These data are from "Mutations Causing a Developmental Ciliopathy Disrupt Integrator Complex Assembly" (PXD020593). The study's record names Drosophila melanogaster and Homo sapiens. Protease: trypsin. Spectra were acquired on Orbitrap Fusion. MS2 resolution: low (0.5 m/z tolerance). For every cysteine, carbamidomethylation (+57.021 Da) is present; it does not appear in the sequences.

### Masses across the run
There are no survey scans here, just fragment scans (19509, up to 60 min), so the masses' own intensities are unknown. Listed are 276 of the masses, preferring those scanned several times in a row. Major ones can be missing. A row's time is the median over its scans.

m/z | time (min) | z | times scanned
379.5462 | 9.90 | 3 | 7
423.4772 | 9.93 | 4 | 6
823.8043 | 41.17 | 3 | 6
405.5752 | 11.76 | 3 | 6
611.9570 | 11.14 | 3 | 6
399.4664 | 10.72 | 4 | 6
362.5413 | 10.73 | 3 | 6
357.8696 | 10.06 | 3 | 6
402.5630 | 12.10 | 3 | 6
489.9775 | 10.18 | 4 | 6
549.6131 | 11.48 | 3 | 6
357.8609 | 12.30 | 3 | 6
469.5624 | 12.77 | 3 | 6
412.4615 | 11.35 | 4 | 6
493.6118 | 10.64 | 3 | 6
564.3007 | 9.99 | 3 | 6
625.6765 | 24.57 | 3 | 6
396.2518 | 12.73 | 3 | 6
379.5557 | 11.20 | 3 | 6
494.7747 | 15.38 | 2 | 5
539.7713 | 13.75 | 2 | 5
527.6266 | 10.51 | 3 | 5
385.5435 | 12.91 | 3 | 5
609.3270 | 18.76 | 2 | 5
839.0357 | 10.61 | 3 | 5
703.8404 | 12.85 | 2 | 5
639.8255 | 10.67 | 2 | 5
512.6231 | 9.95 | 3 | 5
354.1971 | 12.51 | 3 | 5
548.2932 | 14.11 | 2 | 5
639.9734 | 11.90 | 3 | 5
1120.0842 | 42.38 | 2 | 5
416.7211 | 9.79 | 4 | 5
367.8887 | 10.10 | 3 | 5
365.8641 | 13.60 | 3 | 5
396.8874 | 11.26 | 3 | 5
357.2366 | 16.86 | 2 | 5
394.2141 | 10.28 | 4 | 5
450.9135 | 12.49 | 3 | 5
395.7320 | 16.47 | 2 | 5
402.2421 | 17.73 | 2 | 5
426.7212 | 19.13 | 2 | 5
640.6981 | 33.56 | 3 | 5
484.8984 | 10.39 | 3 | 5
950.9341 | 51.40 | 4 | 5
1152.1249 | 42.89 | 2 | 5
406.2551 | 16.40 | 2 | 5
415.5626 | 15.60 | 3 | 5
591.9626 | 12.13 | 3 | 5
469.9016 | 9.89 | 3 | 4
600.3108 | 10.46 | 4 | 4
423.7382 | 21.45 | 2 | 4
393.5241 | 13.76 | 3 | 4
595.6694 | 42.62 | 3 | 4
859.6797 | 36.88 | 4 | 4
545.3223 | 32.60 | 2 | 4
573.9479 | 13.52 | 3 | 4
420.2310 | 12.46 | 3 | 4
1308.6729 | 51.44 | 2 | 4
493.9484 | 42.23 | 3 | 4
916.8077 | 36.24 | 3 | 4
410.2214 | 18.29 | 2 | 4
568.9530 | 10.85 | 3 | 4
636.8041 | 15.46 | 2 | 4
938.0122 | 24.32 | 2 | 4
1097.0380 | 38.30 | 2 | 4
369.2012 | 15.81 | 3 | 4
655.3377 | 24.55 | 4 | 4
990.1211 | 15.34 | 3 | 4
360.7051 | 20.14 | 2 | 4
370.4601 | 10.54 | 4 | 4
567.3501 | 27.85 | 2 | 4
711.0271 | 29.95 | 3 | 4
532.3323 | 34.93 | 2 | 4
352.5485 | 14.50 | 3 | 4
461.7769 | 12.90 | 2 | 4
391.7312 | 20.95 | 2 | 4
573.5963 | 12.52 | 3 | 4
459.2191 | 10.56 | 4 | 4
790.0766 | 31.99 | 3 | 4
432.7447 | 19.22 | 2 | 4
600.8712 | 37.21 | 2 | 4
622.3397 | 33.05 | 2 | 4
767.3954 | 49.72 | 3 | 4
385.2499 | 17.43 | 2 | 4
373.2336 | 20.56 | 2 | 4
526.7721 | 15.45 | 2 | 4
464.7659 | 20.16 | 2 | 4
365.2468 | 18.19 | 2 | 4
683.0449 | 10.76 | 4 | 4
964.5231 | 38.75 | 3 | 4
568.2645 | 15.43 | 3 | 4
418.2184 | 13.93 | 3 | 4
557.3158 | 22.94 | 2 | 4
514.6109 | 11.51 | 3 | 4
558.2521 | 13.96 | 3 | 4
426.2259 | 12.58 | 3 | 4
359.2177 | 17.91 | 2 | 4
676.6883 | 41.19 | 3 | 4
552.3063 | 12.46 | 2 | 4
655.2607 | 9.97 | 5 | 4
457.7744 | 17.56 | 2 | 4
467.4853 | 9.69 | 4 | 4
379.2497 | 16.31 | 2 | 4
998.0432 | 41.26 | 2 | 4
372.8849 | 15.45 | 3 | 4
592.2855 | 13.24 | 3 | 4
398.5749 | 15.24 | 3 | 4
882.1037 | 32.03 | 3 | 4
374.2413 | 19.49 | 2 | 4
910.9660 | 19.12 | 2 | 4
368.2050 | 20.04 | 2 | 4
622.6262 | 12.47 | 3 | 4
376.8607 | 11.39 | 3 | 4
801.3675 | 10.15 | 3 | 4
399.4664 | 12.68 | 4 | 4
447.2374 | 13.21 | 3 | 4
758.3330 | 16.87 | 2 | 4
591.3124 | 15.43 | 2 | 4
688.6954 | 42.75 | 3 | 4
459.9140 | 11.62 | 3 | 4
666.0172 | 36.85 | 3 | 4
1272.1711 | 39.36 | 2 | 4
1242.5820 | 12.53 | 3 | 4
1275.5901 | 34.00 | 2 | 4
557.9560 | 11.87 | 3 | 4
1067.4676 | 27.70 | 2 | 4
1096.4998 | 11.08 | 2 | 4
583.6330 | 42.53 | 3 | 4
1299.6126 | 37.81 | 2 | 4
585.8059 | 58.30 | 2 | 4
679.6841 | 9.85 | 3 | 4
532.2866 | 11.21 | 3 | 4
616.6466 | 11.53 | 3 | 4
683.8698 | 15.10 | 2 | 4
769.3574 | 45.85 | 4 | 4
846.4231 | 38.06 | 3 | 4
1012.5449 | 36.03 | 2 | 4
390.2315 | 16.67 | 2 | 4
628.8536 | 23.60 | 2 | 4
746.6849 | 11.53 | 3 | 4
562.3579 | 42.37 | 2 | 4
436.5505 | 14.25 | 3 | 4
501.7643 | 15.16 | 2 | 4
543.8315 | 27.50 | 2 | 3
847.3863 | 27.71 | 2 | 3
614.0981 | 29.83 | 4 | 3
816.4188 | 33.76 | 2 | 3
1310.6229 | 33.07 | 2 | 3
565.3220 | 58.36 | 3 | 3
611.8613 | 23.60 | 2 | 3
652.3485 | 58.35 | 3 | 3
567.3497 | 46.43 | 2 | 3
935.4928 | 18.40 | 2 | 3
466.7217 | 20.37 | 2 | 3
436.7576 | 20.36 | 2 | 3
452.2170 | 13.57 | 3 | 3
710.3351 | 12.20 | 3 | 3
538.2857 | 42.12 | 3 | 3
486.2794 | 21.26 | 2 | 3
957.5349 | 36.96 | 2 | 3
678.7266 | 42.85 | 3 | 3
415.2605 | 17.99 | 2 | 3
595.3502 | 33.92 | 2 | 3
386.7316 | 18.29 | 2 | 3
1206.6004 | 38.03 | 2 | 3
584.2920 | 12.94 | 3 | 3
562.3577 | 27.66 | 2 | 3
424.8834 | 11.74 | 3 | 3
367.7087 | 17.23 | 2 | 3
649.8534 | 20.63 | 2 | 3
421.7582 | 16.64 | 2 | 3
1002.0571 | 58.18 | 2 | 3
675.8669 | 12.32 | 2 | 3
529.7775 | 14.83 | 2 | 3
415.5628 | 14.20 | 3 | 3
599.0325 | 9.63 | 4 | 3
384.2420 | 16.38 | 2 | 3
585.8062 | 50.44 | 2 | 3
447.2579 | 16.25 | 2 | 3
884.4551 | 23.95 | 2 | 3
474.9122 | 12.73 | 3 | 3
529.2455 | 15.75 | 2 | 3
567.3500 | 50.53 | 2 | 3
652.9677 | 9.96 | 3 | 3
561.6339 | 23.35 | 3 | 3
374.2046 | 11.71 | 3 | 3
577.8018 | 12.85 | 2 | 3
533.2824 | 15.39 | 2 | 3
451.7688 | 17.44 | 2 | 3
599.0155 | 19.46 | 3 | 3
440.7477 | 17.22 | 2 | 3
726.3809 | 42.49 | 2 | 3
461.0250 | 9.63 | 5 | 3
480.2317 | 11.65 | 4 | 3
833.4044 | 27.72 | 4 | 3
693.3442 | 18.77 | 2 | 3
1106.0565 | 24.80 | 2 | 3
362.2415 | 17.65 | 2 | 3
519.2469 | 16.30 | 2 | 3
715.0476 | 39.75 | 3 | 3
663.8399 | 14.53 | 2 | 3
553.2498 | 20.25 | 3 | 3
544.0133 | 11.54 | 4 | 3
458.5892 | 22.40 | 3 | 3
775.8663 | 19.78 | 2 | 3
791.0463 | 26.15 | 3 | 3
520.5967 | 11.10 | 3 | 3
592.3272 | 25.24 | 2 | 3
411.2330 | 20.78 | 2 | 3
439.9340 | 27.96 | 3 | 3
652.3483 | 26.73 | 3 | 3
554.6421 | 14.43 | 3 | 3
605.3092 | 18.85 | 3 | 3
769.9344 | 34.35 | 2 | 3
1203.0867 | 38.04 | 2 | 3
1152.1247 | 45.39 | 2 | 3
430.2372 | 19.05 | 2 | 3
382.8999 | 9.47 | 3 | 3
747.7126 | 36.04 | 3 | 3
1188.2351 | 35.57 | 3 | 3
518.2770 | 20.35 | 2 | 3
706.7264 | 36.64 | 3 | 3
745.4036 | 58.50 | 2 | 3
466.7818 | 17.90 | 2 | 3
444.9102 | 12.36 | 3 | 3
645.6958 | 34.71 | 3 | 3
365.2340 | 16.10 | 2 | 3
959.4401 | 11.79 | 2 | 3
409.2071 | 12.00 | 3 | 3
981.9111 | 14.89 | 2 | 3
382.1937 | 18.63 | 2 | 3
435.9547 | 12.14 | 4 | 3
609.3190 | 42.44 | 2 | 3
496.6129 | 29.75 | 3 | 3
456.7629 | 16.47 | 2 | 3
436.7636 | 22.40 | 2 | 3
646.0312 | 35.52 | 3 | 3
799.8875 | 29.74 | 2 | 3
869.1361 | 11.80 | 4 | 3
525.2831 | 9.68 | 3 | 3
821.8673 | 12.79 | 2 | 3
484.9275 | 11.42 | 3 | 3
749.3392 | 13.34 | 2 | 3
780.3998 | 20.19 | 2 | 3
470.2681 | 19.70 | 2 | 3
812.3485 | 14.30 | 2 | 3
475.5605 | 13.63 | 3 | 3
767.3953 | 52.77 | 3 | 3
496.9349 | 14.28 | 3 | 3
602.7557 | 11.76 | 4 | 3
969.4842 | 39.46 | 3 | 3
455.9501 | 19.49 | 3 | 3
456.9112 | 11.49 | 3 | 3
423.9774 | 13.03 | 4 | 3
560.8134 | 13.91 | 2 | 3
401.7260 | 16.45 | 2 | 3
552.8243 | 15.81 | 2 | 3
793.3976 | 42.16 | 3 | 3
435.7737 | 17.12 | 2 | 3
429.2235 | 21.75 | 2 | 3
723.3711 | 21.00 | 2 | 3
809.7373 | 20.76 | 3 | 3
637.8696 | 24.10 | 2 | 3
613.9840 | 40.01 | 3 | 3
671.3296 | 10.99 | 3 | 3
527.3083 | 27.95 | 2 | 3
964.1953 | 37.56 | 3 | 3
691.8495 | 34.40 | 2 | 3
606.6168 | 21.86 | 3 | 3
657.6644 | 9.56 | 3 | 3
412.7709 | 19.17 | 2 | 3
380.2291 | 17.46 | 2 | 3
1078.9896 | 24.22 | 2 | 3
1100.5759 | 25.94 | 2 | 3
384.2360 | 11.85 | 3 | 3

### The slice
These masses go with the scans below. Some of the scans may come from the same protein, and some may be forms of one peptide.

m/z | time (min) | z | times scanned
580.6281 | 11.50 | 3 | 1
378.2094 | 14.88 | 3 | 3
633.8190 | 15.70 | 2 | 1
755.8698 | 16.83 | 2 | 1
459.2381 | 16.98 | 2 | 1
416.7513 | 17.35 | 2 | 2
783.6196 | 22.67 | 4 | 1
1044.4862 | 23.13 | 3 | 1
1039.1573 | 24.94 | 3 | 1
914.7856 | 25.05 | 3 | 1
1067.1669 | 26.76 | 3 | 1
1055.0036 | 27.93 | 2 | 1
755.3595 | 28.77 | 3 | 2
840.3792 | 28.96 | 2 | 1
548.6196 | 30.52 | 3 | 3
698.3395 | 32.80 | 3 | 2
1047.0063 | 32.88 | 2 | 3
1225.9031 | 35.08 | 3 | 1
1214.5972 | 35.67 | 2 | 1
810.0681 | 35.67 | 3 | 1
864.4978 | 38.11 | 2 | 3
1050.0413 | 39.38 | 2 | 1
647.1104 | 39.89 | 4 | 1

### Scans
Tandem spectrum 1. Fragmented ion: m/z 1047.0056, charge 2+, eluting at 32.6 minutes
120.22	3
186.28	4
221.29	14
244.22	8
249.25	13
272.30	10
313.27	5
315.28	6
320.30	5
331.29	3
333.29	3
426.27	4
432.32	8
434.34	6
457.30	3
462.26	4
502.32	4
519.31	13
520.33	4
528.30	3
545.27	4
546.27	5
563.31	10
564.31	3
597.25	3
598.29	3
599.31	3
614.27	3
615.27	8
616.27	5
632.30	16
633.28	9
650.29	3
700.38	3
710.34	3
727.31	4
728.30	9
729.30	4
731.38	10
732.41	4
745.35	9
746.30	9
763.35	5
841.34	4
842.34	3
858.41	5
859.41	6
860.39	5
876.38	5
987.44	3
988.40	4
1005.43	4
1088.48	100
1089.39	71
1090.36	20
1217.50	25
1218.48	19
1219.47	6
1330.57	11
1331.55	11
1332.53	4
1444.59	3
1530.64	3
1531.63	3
Peaks accounted for: y_2 +PR at 272.30, y_3 +C at 432.32, y_4 +S at 519.31, y_6 +VL at 731.38, y_9 +PME at 1088.48, y_10 +E at 1217.50, y_11 +L at 1330.57, b_2 +TF at 249.25, b_3 +A at 320.30, b_4 +N at 434.34, b_5 +E at 563.31, b_6 +S at 650.29, b_7 +L at 763.35, b_8 +L at 876.38, b_9 +E at 1005.43, y_4-NH3 at 502.32, y_5-H2O at 614.27, y_5-NH3 at 615.27, b_5-H2O at 545.27, b_5-NH3 at 546.27, b_7-H2O at 745.35, b_8-H2O at 858.41, b_8-NH3 at 859.41, b_9-NH3 at 988.40, b_13-NH3 at 1444.59, a_2 at 221.29, y_5 or b_6-H2O at 632.30, imm. F at 120.22, y_4 M+1 at 520.33, b_5 M+1 at 564.31, y_6 M+1 at 732.41, y_9 M+1 at 1089.39, y_10 M+1 at 1218.48, y_11 M+1 at 1331.55
Leading candidate: TFANESLLEPMEVLSCPR
Estimated confidence: very high

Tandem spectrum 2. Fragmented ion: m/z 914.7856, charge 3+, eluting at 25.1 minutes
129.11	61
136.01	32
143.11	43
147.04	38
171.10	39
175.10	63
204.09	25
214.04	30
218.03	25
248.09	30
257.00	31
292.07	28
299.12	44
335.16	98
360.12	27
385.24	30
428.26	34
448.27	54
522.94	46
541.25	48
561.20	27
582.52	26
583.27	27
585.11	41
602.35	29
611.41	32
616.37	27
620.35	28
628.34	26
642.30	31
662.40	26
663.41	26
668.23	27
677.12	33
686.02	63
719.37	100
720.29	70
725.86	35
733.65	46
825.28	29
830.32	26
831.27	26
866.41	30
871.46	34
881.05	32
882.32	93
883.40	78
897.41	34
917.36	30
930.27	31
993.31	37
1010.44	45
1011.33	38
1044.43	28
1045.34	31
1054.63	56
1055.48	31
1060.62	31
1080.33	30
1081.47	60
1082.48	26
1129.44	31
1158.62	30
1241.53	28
Peaks accounted for: y_1 +K at 147.04, y_2 +T at 248.09, y_3 +S at 335.16, y_4 +I at 448.27, y_5 +I at 561.20, y_6 +T at 662.40, y_7 +G at 719.37, y_7^2 at 360.12, y_8 +Y at 882.32, y_9 +Q at 1010.44, y_10 +A at 1081.47, y_11 +C at 1241.53, y_21^2 at 1158.62, b_2 +GL at 171.10, b_3 +Q at 299.12, b_4^2 +Q at 214.04, b_6 +GT at 585.11, b_10 at 1044.43, b_10^2 at 522.94, b_13^2 +LVN at 686.02, y_1-H2O at 129.11, b_7-H2O at 668.23, a_2 at 143.11, imm. Y at 136.01, y_10 M+1 at 1082.48
Leading candidate: GLQQGTTDKDLVNMCAQYGTIISTK
Estimated confidence: very high

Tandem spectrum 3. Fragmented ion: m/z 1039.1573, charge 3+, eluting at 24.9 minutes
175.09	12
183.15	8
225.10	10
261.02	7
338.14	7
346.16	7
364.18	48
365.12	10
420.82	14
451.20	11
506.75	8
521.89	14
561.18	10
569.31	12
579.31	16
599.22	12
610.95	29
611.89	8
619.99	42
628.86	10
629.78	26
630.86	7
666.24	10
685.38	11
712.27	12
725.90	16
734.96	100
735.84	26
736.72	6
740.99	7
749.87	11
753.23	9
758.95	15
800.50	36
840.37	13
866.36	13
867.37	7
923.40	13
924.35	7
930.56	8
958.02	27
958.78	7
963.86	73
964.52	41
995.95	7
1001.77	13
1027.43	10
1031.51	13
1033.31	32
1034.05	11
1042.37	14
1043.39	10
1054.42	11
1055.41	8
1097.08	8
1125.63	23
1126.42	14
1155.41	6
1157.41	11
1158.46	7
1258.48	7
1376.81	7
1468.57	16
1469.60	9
Peaks accounted for: y_1 +R at 175.09, y_2 +Y at 338.14, y_4 +CT at 599.22, y_5 +L at 712.27, y_6 +K at 840.37, y_6^2 at 420.82, y_8 +SD at 1042.37, y_8^2 at 521.89, y_9 +D at 1157.41, y_10 +T at 1258.48, y_10^2 at 629.78, y_12 +PL at 1468.57, y_12^2 at 734.96, y_13^2 +M at 800.50, y_15^2 +ME at 930.56, y_17^2 +TT at 1031.51, y_18^2 +M at 1097.08, y_19^2 +G at 1125.63, y_24^2 at 1376.81, y_25^3 +H at 963.86, y_26^3 +L at 1001.77, b_3 +ILH at 364.18, b_4 +S at 451.20, b_6 +QS at 666.24, b_7 +S at 753.23, b_8 +L at 866.36, b_9 +G at 923.40, b_10 +M at 1054.42, b_11 +T at 1155.41, b_12^2 +T at 628.86, b_14^2 +ME at 758.95, b_3-H2O at 346.16, b_5-H2O at 561.18, b_13-H2O^2 at 685.38, b_14-H2O^2 at 749.87, b_5 or y_9^2 at 579.31, precursor-H2O^3 at 1033.31, b_3 M+1 at 365.12, b_8 M+1 at 867.37, b_9 M+1 at 924.35, y_8 M+1 at 1043.39, b_10 M+1 at 1055.41, y_9 M+1 at 1158.46, y_12 M+1 at 1469.60
Leading candidate: ILHSQSSLGMTTMEMPLTDSDKLCTYR
Estimated confidence: very high

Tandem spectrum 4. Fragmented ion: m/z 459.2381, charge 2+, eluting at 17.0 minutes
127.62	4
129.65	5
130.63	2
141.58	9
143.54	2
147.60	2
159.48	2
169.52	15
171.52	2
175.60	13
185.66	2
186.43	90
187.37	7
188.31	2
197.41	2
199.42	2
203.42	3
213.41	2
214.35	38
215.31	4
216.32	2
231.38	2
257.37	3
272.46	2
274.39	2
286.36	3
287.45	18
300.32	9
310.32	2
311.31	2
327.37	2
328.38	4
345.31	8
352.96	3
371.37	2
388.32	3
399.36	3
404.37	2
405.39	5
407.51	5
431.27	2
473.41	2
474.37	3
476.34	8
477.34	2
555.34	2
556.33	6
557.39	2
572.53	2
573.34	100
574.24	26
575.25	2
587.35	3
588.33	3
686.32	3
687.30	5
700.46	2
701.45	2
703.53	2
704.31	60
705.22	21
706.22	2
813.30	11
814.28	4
Peaks accounted for: y_3 +MVR at 405.39, y_4 +A at 476.34, y_5 +P at 573.34, y_5^2 at 287.45, y_6 +M at 704.31, y_6^2 at 352.96, b_2 +NV at 214.35, b_3 +M at 345.31, y_2-NH3 at 257.37, y_3-NH3 at 388.32, y_5-NH3 at 556.33, b_2-NH3 at 197.41, b_3-NH3 at 328.38, a_2 at 186.43, y_4 M+1 at 477.34, y_5-NH3 M+1 at 557.39, y_5 M+1 at 574.24, y_6 M+1 at 705.22
Leading candidate: NVMPAMVR
Estimated confidence: very high

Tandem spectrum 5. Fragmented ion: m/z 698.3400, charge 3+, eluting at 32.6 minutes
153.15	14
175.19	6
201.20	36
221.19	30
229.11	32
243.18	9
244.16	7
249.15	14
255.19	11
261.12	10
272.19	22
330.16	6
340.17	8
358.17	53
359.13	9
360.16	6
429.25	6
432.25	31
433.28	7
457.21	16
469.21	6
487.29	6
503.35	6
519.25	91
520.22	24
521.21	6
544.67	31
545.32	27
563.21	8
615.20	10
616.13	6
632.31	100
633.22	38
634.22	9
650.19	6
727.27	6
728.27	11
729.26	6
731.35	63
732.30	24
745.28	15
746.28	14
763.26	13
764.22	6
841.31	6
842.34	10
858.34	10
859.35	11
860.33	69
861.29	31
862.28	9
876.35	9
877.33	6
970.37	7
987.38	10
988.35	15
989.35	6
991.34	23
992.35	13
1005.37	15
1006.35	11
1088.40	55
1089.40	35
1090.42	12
The same neutral mass as scan 1, at another charge and at about the same time. Recurring here: scan 1's b_7, b_8, b_9, y_2, y_3, y_4, y_6 and y_9.
Peaks accounted for: y_1 +R at 175.19, y_2 +P at 272.19, y_3 +C at 432.25, y_4 +S at 519.25, y_5 +L at 632.31, y_6 +V at 731.35, y_7 +E at 860.33, y_8 +M at 991.34, y_9 +P at 1088.40, y_9^2 at 544.67, b_2 +TF at 249.15, b_5 +ANE at 563.21, b_6 +S at 650.19, b_7 +L at 763.26, b_8 +L at 876.35, b_9 +E at 1005.37, b_9^2 at 503.35, y_2-NH3 at 255.19, y_5-NH3 at 615.20, y_7-H2O at 842.34, b_7-H2O at 745.28, b_8-H2O at 858.34, b_8-NH3 at 859.35, a_2 at 221.19, b_9-H2O or y_17-H2O^2 at 987.38, y_3 M+1 at 433.28, y_4 M+1 at 520.22, y_5 M+1 at 633.22, y_6 M+1 at 732.30, b_7 M+1 at 764.22, y_7 M+1 at 861.29, b_8 M+1 at 877.33, y_8 M+1 at 992.35, b_9 M+1 at 1006.35, y_9 M+1 at 1089.40
Leading candidate: TFANESLLEPMEVLSCPR
Estimated confidence: very high

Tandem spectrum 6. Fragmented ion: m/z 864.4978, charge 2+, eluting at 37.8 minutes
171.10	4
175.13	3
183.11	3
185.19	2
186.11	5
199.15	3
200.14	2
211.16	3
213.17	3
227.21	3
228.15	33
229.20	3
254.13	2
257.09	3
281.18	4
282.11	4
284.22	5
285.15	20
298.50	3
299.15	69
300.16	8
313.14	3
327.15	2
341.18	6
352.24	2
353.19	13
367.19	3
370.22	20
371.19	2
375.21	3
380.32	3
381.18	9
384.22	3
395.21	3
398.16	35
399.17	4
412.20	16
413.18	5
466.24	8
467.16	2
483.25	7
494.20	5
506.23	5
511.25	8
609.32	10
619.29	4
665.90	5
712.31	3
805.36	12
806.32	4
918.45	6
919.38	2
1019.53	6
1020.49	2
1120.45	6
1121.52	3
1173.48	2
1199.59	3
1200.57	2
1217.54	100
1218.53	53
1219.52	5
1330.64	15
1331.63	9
Peaks accounted for: y_1 +R at 175.13, y_3 +SL at 375.21, y_4 +M at 506.23, y_5 +I at 619.29, y_6 +W at 805.36, y_7 +L at 918.45, y_8 +T at 1019.53, y_9 +T at 1120.45, y_10 +P at 1217.54, y_10^2 at 609.32, y_11 +L at 1330.64, y_11^2 at 665.90, b_2 +LN at 228.15, b_3 +A at 299.15, b_4 +V at 398.16, b_5 +L at 511.25, y_10-H2O at 1199.59, b_2-NH3 at 211.16, b_3-H2O at 281.18, b_4-NH3 at 381.18, b_5-NH3 at 494.20, a_4 at 370.22, a_5 at 483.25, b_4 M+1 at 399.17, y_6 M+1 at 806.32, y_7 M+1 at 919.38, y_8 M+1 at 1020.49, y_9 M+1 at 1121.52, y_10 M+1 at 1218.53, y_11 M+1 at 1331.63
Leading candidate: LNAVLPTTLWIMSLR
Estimated confidence: very high

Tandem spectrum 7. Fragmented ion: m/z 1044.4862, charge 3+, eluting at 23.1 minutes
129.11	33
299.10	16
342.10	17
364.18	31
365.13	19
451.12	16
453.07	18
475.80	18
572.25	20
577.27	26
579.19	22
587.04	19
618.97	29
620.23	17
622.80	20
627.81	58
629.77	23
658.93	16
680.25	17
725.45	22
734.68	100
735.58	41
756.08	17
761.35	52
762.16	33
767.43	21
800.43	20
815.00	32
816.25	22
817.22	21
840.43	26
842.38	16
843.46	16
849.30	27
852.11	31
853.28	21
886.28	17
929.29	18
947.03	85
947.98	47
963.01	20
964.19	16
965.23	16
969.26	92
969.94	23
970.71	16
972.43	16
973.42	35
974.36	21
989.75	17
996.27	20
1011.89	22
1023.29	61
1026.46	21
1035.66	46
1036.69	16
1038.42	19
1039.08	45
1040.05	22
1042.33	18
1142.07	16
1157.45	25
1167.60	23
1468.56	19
Peaks accounted for: y_6 at 840.43, y_8 +SD at 1042.33, y_9 +D at 1157.45, y_10^2 +T at 629.77, y_12 +PL at 1468.56, y_12^2 at 734.68, y_13^2 +M at 800.43, y_14^3 +E at 577.27, y_19^3 at 756.08, y_22^3 +SSL at 852.11, y_25^3 +HSQ at 969.26, b_3 +ILH at 364.18, b_4 +S at 451.12, b_5 +Q at 579.19, b_8-NH3 at 849.30, a_10 at 1026.46, precursor-H2O^3 at 1038.42
Leading candidate: ILHSQSSLGMTTM(ox)EMPLTDSDKLCTYR
Estimated confidence: low
Alternatives: ILHSQSSLGM(ox)TTMEMPLTDSDKLCTYR - very low; ILHSQSSLGMTTMEM(ox)PLTDSDKLCTYR - very low
Positional isomers that this scan does not fully resolve.

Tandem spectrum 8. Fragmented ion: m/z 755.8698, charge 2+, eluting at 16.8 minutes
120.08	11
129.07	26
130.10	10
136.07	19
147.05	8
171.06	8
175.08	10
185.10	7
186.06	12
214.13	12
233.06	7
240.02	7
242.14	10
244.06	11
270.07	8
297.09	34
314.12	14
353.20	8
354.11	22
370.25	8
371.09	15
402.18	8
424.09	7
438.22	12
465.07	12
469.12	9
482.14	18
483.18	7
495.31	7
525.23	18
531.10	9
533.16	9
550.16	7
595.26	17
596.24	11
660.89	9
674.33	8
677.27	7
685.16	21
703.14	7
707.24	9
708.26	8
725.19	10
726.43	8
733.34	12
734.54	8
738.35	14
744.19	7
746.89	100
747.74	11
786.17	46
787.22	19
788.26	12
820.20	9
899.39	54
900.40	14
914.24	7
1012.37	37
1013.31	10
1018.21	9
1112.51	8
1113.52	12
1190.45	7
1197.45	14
Peaks accounted for: y_1 +K at 147.05, y_4 +GSF at 438.22, y_5 +S at 525.23, y_6 +C at 685.16, y_7 +T at 786.17, y_8 +I at 899.39, y_9 +I at 1012.37, y_11 +GQ at 1197.45, b_2 +QG at 186.06, b_3 +Q at 314.12, b_4 +G at 371.09, y_1-H2O at 129.07, b_3-NH3 at 297.09, b_4-H2O at 353.20, b_4-NH3 at 354.11, b_5-NH3 at 482.14, b_6-NH3 at 595.26, b_7-H2O at 707.24, b_11-H2O at 1112.51, b_11-NH3 at 1113.52, precursor-H2O^2 at 746.89, imm. F at 120.08, b_5-NH3 M+1 at 483.18, y_7 M+1 at 787.22, y_8 M+1 at 900.40, y_9 M+1 at 1013.31
Leading candidate: QGQGQIITCSGSFK
Estimated confidence: very high

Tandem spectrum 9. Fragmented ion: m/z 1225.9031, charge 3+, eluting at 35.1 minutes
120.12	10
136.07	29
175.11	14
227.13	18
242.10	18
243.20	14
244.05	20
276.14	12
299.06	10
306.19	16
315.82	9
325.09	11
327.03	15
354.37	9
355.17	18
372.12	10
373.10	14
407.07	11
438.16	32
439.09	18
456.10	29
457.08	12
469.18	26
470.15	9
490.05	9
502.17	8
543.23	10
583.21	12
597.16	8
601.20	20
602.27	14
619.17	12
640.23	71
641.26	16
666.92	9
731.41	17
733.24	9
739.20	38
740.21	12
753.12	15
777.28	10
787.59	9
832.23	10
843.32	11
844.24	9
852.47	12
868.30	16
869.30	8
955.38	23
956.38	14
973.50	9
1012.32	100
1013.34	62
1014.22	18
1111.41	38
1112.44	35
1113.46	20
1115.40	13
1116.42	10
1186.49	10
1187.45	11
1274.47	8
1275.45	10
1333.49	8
Peaks accounted for: y_1 +R at 175.11, y_2 +M at 306.19, y_3 +Y at 469.18, y_4 +N at 583.21, y_5 +G at 640.23, y_6 +V at 739.20, y_7 +E at 868.30, y_8 +S at 955.38, y_9 +G at 1012.32, y_10 +V at 1111.41, y_11 +Y at 1274.47, b_2 +(ac)-AL at 227.13, b_3 +Q at 355.17, b_4 +T at 456.10, b_5 +Y at 619.17, b_10 at 1115.40, b_11 +A at 1186.49, b_12 +F at 1333.49, b_13^2 +Q at 731.41, b_15^2 +LE at 852.47, b_4-H2O at 438.16, b_5-H2O at 601.20, imm. F at 120.12, imm. Y at 136.07, b_4 M+1 at 457.08, y_3 M+1 at 470.15, y_5 M+1 at 641.26, y_6 M+1 at 740.21, y_7 M+1 at 869.30, y_8 M+1 at 956.38, y_9 M+1 at 1013.34, b_10 M+1 at 1116.42
Leading candidate: (ac)-ALQTYGDKPVAFQLEEGGEYYYVGSEVGNYMR
Estimated confidence: very high

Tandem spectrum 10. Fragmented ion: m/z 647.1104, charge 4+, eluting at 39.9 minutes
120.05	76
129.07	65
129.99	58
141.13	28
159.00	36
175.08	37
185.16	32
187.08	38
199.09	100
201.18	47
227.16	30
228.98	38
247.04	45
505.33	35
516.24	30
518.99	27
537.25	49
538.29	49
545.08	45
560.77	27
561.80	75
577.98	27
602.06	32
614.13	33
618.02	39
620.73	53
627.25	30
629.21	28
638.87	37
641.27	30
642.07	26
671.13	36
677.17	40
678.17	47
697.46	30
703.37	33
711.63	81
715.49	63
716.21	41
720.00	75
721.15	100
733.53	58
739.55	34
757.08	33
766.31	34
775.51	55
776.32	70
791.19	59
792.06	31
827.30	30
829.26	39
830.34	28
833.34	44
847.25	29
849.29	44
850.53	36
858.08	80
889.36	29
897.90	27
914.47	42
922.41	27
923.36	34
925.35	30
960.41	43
Peaks accounted for: y_4 at 505.33, y_6 +TA at 677.17, y_7 +V at 776.32, y_8 +L at 889.36, y_9 +A at 960.41, y_13^2 at 711.63, y_16^2 +MIE at 897.90, b_6 at 678.17, b_7 +I at 791.19, b_8 +M at 922.41, b_15^2 at 849.29, a_2 at 159.00, imm. F at 120.05, b_7 M+1 at 792.06
Leading candidate: DAQLHIIMIEDAFKALVTAVMKK
Estimated confidence: very high

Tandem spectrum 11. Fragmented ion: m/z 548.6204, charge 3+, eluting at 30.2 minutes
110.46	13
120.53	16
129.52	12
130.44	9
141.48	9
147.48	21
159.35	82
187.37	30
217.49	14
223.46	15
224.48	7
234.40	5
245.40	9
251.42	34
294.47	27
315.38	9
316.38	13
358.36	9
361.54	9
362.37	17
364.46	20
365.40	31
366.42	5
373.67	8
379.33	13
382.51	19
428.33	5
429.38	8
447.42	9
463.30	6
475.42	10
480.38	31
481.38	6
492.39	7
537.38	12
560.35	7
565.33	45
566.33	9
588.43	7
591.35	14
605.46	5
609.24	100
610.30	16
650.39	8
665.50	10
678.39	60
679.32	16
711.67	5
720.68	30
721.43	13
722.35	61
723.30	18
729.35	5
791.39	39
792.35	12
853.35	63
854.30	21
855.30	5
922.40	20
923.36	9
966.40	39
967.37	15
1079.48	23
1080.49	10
Relative to scan 10, this peptide measures about 941.57 Da lighter. The peaks in common include that scan's b_6, b_7 and b_8.
Peaks accounted for: y_3 +AFK at 365.40, y_4 +D at 480.38, y_5 +E at 609.24, y_6 +I at 722.35, y_7 +M at 853.35, y_8 +I at 966.40, y_9 +I at 1079.48, y_11^2 +LH at 665.50, y_12^2 +Q at 729.35, b_4 at 428.33, b_5 +H at 565.33, b_6 +I at 678.39, b_7 +I at 791.39, b_8 +M at 922.40, y_4-NH3 at 463.30, y_5-H2O at 591.35, a_6 at 650.39, y_3 M+1 at 366.42, y_4 M+1 at 481.38, b_5 M+1 at 566.33, y_5 M+1 at 610.30, b_6 M+1 at 679.32, y_6 M+1 at 723.30, b_7 M+1 at 792.35, y_7 M+1 at 854.30, b_8 M+1 at 923.36, y_8 M+1 at 967.37, y_9 M+1 at 1080.49
Leading candidate: DAQLHIIMIEDAFK
Estimated confidence: very high

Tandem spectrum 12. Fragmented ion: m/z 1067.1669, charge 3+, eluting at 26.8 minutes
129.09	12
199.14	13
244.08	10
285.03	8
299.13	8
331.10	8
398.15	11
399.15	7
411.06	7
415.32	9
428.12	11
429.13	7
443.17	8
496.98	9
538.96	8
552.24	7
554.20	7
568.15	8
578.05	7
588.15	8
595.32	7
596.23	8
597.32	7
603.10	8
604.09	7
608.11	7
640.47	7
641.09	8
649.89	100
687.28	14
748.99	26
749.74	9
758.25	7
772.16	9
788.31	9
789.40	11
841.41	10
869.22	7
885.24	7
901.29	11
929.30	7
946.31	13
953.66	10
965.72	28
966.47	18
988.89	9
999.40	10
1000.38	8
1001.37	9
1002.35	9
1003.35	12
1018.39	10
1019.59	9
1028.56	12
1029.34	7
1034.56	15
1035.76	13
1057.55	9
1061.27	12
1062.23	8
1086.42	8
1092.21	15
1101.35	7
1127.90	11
Peaks accounted for: y_7 at 788.31, y_12^2 at 649.89, y_14^2 +PT at 748.99, y_20^2 at 1092.21, y_21^2 +A at 1127.90, b_10 at 946.31, b_21^2 at 1057.55, y_1-H2O at 129.09, b_3-H2O at 285.03, b_4-H2O at 398.15, b_18^2 or y_8 at 901.29, precursor-H2O^3 at 1061.27
Leading candidate: NSTLMGGEGVAPSNECVPTPN(deam)GQINAEEVVK
Estimated confidence: moderate

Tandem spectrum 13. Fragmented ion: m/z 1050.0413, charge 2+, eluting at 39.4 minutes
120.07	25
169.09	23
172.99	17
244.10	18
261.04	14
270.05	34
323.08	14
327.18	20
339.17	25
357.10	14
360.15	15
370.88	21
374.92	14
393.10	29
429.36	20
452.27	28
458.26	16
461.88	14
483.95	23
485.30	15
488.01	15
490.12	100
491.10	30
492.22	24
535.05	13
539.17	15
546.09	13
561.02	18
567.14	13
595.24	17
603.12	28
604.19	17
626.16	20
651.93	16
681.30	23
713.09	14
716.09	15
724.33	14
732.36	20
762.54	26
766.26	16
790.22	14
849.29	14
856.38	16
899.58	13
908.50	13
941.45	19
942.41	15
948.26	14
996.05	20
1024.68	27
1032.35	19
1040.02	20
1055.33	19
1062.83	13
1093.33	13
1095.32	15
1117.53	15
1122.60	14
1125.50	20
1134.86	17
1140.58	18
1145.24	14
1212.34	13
Peaks accounted for: y_3 +MDK at 393.10, y_4 +P at 490.12, y_5 +I at 603.12, y_9^2 at 539.17, b_3 +VIG at 270.05, b_5 +MC at 561.02, y_2-H2O at 244.10, b_8-NH3 at 948.26, b_10-H2O or y_10-NH3 at 1117.53, imm. F at 120.07, y_4 M+1 at 491.10
Leading candidate: VIGMCLYQGLFTIIPMDK
Estimated confidence: very high

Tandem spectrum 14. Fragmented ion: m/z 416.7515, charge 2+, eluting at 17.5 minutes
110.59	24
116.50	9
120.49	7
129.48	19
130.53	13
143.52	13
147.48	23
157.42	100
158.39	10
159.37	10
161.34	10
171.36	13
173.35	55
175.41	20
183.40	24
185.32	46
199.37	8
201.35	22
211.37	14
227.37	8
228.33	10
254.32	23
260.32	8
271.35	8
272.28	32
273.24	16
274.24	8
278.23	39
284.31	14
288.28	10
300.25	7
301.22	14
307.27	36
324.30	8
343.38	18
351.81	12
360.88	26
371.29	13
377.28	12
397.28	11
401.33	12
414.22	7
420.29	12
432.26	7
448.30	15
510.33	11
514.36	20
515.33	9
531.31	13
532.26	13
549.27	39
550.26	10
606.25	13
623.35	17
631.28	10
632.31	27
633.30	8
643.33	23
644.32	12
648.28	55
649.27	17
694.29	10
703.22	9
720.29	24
Peaks accounted for: y_2 +MK at 278.23, y_3 +V at 377.28, y_4 +A at 448.30, y_5 +T at 549.27, y_6 +V at 648.28, b_2 +AL at 185.32, b_3 +V at 284.31, y_2-H2O at 260.32, a_2 at 157.42, y_5 M+1 at 550.26, y_6 M+1 at 649.27
Leading candidate: ALVTAVMK
Estimated confidence: very high

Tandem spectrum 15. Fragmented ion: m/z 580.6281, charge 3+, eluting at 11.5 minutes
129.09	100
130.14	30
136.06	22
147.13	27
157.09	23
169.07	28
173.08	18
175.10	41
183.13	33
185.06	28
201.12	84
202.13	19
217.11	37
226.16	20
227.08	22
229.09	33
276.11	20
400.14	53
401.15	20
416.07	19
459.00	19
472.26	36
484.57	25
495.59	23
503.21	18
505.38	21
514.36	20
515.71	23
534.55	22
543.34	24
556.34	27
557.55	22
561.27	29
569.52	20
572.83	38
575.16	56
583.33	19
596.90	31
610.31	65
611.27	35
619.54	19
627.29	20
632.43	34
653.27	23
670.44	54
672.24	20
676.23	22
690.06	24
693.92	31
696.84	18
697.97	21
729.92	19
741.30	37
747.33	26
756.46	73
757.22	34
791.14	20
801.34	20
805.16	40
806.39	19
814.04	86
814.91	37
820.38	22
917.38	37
Peaks accounted for: y_1 +K at 147.13, y_11^2 at 627.29, y_12^2 +S at 670.44, b_2 +EA at 201.12, y_1-H2O at 129.09, a_2 at 173.08
Leading candidate: EALSSELEASKFSDVK
Estimated confidence: low

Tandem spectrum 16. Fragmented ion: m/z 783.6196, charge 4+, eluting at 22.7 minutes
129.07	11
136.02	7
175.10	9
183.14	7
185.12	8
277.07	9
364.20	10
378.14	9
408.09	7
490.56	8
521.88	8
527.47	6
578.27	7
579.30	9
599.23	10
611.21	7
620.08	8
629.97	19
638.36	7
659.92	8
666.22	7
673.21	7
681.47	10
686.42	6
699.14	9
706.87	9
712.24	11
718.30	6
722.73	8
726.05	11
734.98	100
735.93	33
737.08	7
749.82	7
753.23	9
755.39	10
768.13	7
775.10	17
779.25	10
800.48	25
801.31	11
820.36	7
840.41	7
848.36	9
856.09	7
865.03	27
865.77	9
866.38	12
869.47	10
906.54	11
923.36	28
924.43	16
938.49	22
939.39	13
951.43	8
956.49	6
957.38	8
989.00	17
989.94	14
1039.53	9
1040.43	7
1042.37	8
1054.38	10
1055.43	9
Against scan 3, the neutral mass is about 16.00 Da heavier. The peaks in common include that scan's y_4, y_5, y_6, y_8, y_8^2, y_10^2, y_12^2 and y_13^2. Shifted by that mass, divided by the ion's charge: that scan's y_15^2 to 938.49, y_17^2 to 1039.53.
Peaks accounted for: y_1 +R at 175.10, y_4 +CTY at 599.23, y_5 +L at 712.24, y_6 +K at 840.41, y_8 +SD at 1042.37, y_8^2 at 521.88, y_10^2 +TD at 629.97, y_11^2 +L at 686.42, y_12^2 +P at 734.98, y_13^2 +M at 800.48, y_14^2 +E at 865.03, y_15^2 +M(ox) at 938.49, y_16^2 +T at 989.00, y_17^2 +T at 1039.53, b_3 +ILH at 364.20, b_6 +SQS at 666.22, b_7 +S at 753.23, b_8 +L at 866.38, b_9 +G at 923.36, b_10 +M at 1054.38, b_11^2 +T at 578.27, b_8-H2O at 848.36, a_6 at 638.36, b_5 or y_9^2 at 579.30, precursor-H2O^4 at 779.25, imm. Y at 136.02, b_9 M+1 at 924.43
Leading candidate: ILHSQSSLGMTTM(ox)EMPLTDSDKLCTYR
Estimated confidence: high

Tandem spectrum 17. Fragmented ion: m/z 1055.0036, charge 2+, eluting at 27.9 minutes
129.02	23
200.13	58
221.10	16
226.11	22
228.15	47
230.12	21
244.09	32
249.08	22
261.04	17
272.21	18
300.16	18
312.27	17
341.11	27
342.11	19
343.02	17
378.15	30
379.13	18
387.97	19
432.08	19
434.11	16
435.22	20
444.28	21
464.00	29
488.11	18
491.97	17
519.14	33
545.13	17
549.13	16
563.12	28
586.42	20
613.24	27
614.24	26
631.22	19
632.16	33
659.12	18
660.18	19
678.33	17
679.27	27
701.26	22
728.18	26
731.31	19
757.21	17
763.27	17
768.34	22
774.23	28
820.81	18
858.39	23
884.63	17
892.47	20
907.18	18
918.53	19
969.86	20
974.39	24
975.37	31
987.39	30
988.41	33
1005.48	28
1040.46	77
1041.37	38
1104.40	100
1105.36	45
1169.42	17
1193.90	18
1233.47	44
Relative to scan 5, this peptide measures about 15.99 Da heavier. The peaks in common include scan 5's b_2, b_5, b_7, b_9, y_2, y_3, y_4 and y_6. Shifted by that mass: that scan's y_9 to 1104.40.
Peaks accounted for: y_2 +PR at 272.21, y_3 +C at 432.08, y_4 +S at 519.14, y_6 +VL at 731.31, y_9 +PM(ox)E at 1104.40, y_10 +E at 1233.47, b_2 +TF at 249.08, b_4 +AN at 434.11, b_5 +E at 563.12, b_7 +SL at 763.27, b_9 +LE at 1005.48, b_5-H2O at 545.13, b_8-H2O at 858.39, b_9-H2O at 987.39, b_9-NH3 at 988.41, a_2 at 221.10, y_5 or b_6-H2O at 632.16, y_9 M+1 at 1105.36
Leading candidate: TFANESLLEPM(ox)EVLSCPR
Estimated confidence: very high

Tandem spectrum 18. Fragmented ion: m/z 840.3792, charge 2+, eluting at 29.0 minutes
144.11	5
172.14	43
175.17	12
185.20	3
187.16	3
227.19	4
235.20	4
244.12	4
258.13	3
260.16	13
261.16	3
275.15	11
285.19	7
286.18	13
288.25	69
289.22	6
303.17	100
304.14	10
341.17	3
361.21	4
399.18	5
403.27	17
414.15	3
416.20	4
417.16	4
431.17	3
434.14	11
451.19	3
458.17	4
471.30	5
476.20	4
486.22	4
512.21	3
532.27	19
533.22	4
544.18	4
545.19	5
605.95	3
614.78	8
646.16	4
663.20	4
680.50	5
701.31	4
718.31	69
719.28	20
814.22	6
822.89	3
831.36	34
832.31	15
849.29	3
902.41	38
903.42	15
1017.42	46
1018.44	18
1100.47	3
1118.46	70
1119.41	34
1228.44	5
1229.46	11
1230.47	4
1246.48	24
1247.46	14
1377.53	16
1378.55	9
Peaks accounted for: y_1 +R at 175.17, y_2 +L at 288.25, y_3 +D at 403.27, y_4 +E at 532.27, y_5 +W at 718.31, y_7 +AI at 902.41, y_8 +D at 1017.42, y_9 +T at 1118.46, y_10 +Q at 1246.48, y_11 +M at 1377.53, b_2 +NG at 172.14, b_3 +M at 303.17, b_4 +M at 434.14, b_6 +QT at 663.20, b_8 +DA at 849.29, y_5-NH3 at 701.31, y_9-H2O at 1100.47, y_10-H2O at 1228.44, y_10-NH3 at 1229.46, y_10-H2O^2 at 614.78, b_3-H2O at 285.19, b_3-NH3 at 286.18, b_4-H2O at 416.20, b_5-H2O at 544.18, b_5-NH3 at 545.19, b_6-NH3 at 646.16, a_2 at 144.11, a_3 at 275.15, y_4 M+1 at 533.22, y_5 M+1 at 719.28, y_7 M+1 at 903.42, y_8 M+1 at 1018.44, y_9 M+1 at 1119.41, y_10-NH3 M+1 at 1230.47, y_10 M+1 at 1247.46, y_11 M+1 at 1378.55
Leading candidate: NGMMQTDAIWEDLR
Estimated confidence: very high

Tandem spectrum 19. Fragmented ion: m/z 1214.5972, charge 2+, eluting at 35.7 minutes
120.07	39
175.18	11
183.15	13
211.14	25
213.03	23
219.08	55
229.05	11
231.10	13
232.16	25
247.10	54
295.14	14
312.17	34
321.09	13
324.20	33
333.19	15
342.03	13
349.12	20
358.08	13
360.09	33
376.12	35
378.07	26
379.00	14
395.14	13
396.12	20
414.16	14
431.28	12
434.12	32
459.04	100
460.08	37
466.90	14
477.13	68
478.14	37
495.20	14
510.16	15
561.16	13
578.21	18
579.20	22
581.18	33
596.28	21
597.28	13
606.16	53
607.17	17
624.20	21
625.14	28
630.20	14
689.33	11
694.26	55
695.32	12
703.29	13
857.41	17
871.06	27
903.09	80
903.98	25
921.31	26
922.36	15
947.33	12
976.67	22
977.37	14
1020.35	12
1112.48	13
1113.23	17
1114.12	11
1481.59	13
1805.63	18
Peaks accounted for: y_1 +R at 175.18, y_2 +G at 232.16, y_3 +T at 333.19, y_4 +T at 434.12, y_5 +M(ox) at 581.18, y_6 +L at 694.26, y_8 +NI at 921.31, y_9 +V at 1020.35, y_13 at 1481.59, y_16^2 +PIL at 903.09, y_17^2 +F at 976.67, b_2 +FV at 247.10, b_3 +E at 376.12, b_4 +T at 477.13, b_5 +F at 624.20, b_8 +PIL at 947.33, b_2-H2O at 229.05, b_3-H2O at 358.08, b_5-H2O at 606.16, b_6-H2O at 703.29, a_2 at 219.08, a_5 at 596.28, b_5-H2O M+1 at 607.17, y_6 M+1 at 695.32, y_8 M+1 at 922.36
Leading candidate: FVETFPILADDCVNILM(ox)TTGR
Estimated confidence: very high

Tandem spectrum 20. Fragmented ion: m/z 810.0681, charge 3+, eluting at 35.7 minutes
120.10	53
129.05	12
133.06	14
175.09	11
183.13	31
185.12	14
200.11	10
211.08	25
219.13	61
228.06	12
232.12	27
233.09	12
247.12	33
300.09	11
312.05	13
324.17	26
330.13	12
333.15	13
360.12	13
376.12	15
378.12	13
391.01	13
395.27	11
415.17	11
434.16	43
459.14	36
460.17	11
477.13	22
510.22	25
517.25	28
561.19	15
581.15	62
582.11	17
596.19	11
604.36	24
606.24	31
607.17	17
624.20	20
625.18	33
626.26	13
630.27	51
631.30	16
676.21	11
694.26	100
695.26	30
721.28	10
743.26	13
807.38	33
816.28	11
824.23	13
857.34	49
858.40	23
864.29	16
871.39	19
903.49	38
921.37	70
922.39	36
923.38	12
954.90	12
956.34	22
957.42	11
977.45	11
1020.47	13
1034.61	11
Same neutral mass as scan 19, in a different charge state and at about the same time. The peaks in common include that scan's y_1, y_2, y_3, y_4, y_5, y_6, y_8 and y_9.
Peaks accounted for: y_1 +R at 175.09, y_2 +G at 232.12, y_3 +T at 333.15, y_4 +T at 434.16, y_5 +M(ox) at 581.15, y_6 +L at 694.26, y_7 +I at 807.38, y_8 +N at 921.37, y_9 +V at 1020.47, b_2 +FV at 247.12, b_3 +E at 376.12, b_4 +T at 477.13, b_5 +F at 624.20, b_6 +P at 721.28, b_11^2 at 625.18, b_4-H2O at 459.14, b_5-H2O at 606.24, a_2 at 219.13, a_5 at 596.19, imm. F at 120.10, b_4-H2O M+1 at 460.17, y_5 M+1 at 582.11, y_6 M+1 at 695.26, y_8 M+1 at 922.39
Leading candidate: FVETFPILADDCVNILM(ox)TTGR
Estimated confidence: very high

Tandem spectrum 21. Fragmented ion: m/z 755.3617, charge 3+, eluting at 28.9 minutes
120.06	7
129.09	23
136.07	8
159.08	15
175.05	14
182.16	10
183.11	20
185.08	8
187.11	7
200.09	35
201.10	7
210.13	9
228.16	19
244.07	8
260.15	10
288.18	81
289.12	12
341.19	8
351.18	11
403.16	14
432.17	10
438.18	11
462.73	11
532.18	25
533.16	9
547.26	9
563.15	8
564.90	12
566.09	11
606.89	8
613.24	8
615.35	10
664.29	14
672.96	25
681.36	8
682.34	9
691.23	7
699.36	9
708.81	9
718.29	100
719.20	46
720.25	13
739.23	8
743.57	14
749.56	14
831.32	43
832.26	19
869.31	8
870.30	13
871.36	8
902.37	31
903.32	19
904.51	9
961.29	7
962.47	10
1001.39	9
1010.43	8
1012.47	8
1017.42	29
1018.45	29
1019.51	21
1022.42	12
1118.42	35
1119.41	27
Compared with scan 18, the neutral mass is about 584.32 Da heavier. Recurring here: that scan's y_1, y_2, y_3, y_4, y_5, y_7, y_8 and y_9.
Peaks accounted for: y_1 +R at 175.05, y_2 +L at 288.18, y_3 +D at 403.16, y_4 +E at 532.18, y_5 +W at 718.29, y_6 +I at 831.32, y_7 +A at 902.37, y_8 +D at 1017.42, y_9 +T at 1118.42, y_16^2 at 962.47, b_2 +QV at 228.16, b_3 +L at 341.19, b_6 +DKN(deam) at 699.36, b_2-H2O at 210.13, b_4-H2O at 438.18, b_7-NH3 at 739.23, b_8-H2O at 869.31, b_8-NH3 at 870.30, b_9-NH3 at 1001.39, b_10-H2O^2 at 564.90, b_12-H2O^2 at 672.96, a_2 at 200.09, precursor-H2O^3 at 749.56, imm. W at 159.08, y_4 M+1 at 533.16, y_5 M+1 at 719.20, y_6 M+1 at 832.26, b_8-NH3 M+1 at 871.36, y_7 M+1 at 903.32, y_9 M+1 at 1119.41
Leading candidate: QVLDKN(deam)GMMQTDAIWEDLR
Estimated confidence: very high

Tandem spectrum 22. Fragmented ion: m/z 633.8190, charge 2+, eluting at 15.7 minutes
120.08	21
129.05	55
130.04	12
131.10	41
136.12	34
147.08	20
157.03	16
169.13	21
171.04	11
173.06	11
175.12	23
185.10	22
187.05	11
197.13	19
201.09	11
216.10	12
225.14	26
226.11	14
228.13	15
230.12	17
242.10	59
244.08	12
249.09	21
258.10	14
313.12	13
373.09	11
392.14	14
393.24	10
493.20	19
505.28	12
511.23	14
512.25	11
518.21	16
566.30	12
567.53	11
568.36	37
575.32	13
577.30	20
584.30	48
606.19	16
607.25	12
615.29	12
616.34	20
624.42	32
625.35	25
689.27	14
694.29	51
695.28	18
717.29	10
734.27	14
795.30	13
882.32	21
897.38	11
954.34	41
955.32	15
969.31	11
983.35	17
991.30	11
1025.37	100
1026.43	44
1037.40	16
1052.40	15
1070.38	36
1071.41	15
Peaks accounted for: y_1 +R at 175.12, y_6 at 694.29, y_7 +T at 795.30, y_8 +S at 882.32, y_9 +T at 983.35, y_10 +S at 1070.38, y_11^2 +P at 584.30, b_2 +VP at 197.13, b_10 at 991.30, y_1-H2O at 157.03, y_2-H2O at 258.10, y_4-NH3 at 493.20, a_2 at 169.13, precursor-H2O^2 at 624.42, imm. F at 120.08, y_6 M+1 at 695.28, y_10 M+1 at 1071.41
Leading candidate: VPSTSTPSFSTR
Estimated confidence: very high

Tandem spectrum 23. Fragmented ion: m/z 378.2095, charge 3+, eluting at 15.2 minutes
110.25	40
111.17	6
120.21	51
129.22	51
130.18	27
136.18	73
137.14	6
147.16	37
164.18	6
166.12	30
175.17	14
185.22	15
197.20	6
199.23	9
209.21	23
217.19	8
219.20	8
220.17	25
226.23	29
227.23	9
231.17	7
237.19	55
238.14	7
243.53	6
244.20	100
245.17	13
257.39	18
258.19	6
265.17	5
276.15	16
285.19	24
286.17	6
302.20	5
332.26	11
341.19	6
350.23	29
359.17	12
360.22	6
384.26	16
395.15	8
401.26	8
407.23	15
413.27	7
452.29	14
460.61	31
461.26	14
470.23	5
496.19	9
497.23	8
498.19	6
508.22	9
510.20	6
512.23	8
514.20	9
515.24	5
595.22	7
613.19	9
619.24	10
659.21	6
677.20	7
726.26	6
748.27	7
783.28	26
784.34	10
Peaks accounted for: y_1 +K at 147.16, y_2 +P at 244.20, y_3 +Y at 407.23, y_4 +T at 508.22, y_6 +FQ at 783.28, y_7^2 +H at 460.61, y_8^2 +V at 510.20, b_3 +LVH at 350.23, b_6 +FQT at 726.26, y_2-H2O at 226.23, b_3-H2O at 332.26, a_2 at 185.22, imm. H at 110.25, imm. F at 120.21, imm. Y at 136.18, y_6 M+1 at 784.34
Leading candidate: LVHFQTYPK
Estimated confidence: very high

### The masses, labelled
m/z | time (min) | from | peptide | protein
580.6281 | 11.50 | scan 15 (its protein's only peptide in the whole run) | EALSSELEASKFSDVK (uncertain) | CCDC151, if the peptide is right (rests on one peptide)
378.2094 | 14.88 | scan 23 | LVHFQTYPK | IntS2
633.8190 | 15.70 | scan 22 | VPSTSTPSFSTR | Map205
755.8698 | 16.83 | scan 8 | QGQGQIITCSGSFK | pic
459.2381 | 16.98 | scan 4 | NVMPAMVR | IntS2
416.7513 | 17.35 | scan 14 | ALVTAVMK | IntS2
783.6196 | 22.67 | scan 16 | ILHSQSSLGMTTM(ox)EMPLTDSDKLCTYR | IntS2
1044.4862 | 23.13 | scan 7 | ILHSQSSLGMTTM(ox)EMPLTDSDKLCTYR (site uncertain) | IntS2
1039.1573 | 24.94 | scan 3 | ILHSQSSLGMTTMEMPLTDSDKLCTYR | IntS2
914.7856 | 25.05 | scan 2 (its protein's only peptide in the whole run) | GLQQGTTDKDLVNMCAQYGTIISTK | shep (rests on one peptide)
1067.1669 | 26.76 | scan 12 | NSTLMGGEGVAPSNECVPTPN(deam)GQINAEEVVK (uncertain) | Map205, if the peptide is right
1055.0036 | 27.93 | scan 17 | TFANESLLEPM(ox)EVLSCPR | IntS2
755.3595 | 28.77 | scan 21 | QVLDKN(deam)GMMQTDAIWEDLR | IntS2
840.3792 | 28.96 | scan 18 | NGMMQTDAIWEDLR | IntS2
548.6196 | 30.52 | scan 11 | DAQLHIIMIEDAFK | IntS2
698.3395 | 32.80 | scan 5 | TFANESLLEPMEVLSCPR | IntS2
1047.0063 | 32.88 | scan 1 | TFANESLLEPMEVLSCPR | IntS2
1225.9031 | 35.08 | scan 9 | (ac)-ALQTYGDKPVAFQLEEGGEYYYVGSEVGNYMR | Snr1
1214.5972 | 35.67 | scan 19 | FVETFPILADDCVNILM(ox)TTGR | IntS2
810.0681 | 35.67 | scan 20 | FVETFPILADDCVNILM(ox)TTGR | IntS2
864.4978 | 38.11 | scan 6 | LNAVLPTTLWIMSLR | IntS2
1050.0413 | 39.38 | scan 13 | VIGMCLYQGLFTIIPMDK | pic
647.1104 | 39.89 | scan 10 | DAQLHIIMIEDAFKALVTAVMKK | IntS2

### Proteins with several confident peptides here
- Scans 1, 3, 4, 5, 6, 7, 10, 11, 14, 16, 17, 18, 19, 20, 21 and 23: 11 peptides of Integrator complex subunit 2 (IntS2, Q9VX31, Drosophila melanogaster). These scans cover residues 777-791, 804-821, 858-876, 935-943 and 1023-1101 of its 1105 residues.
- Scans 8 and 13: 2 peptides of DNA damage-binding protein 1 (pic, Q9XYZ5, Drosophila melanogaster). These scans cover residues 130-147 and 368-381 of its 1140 residues.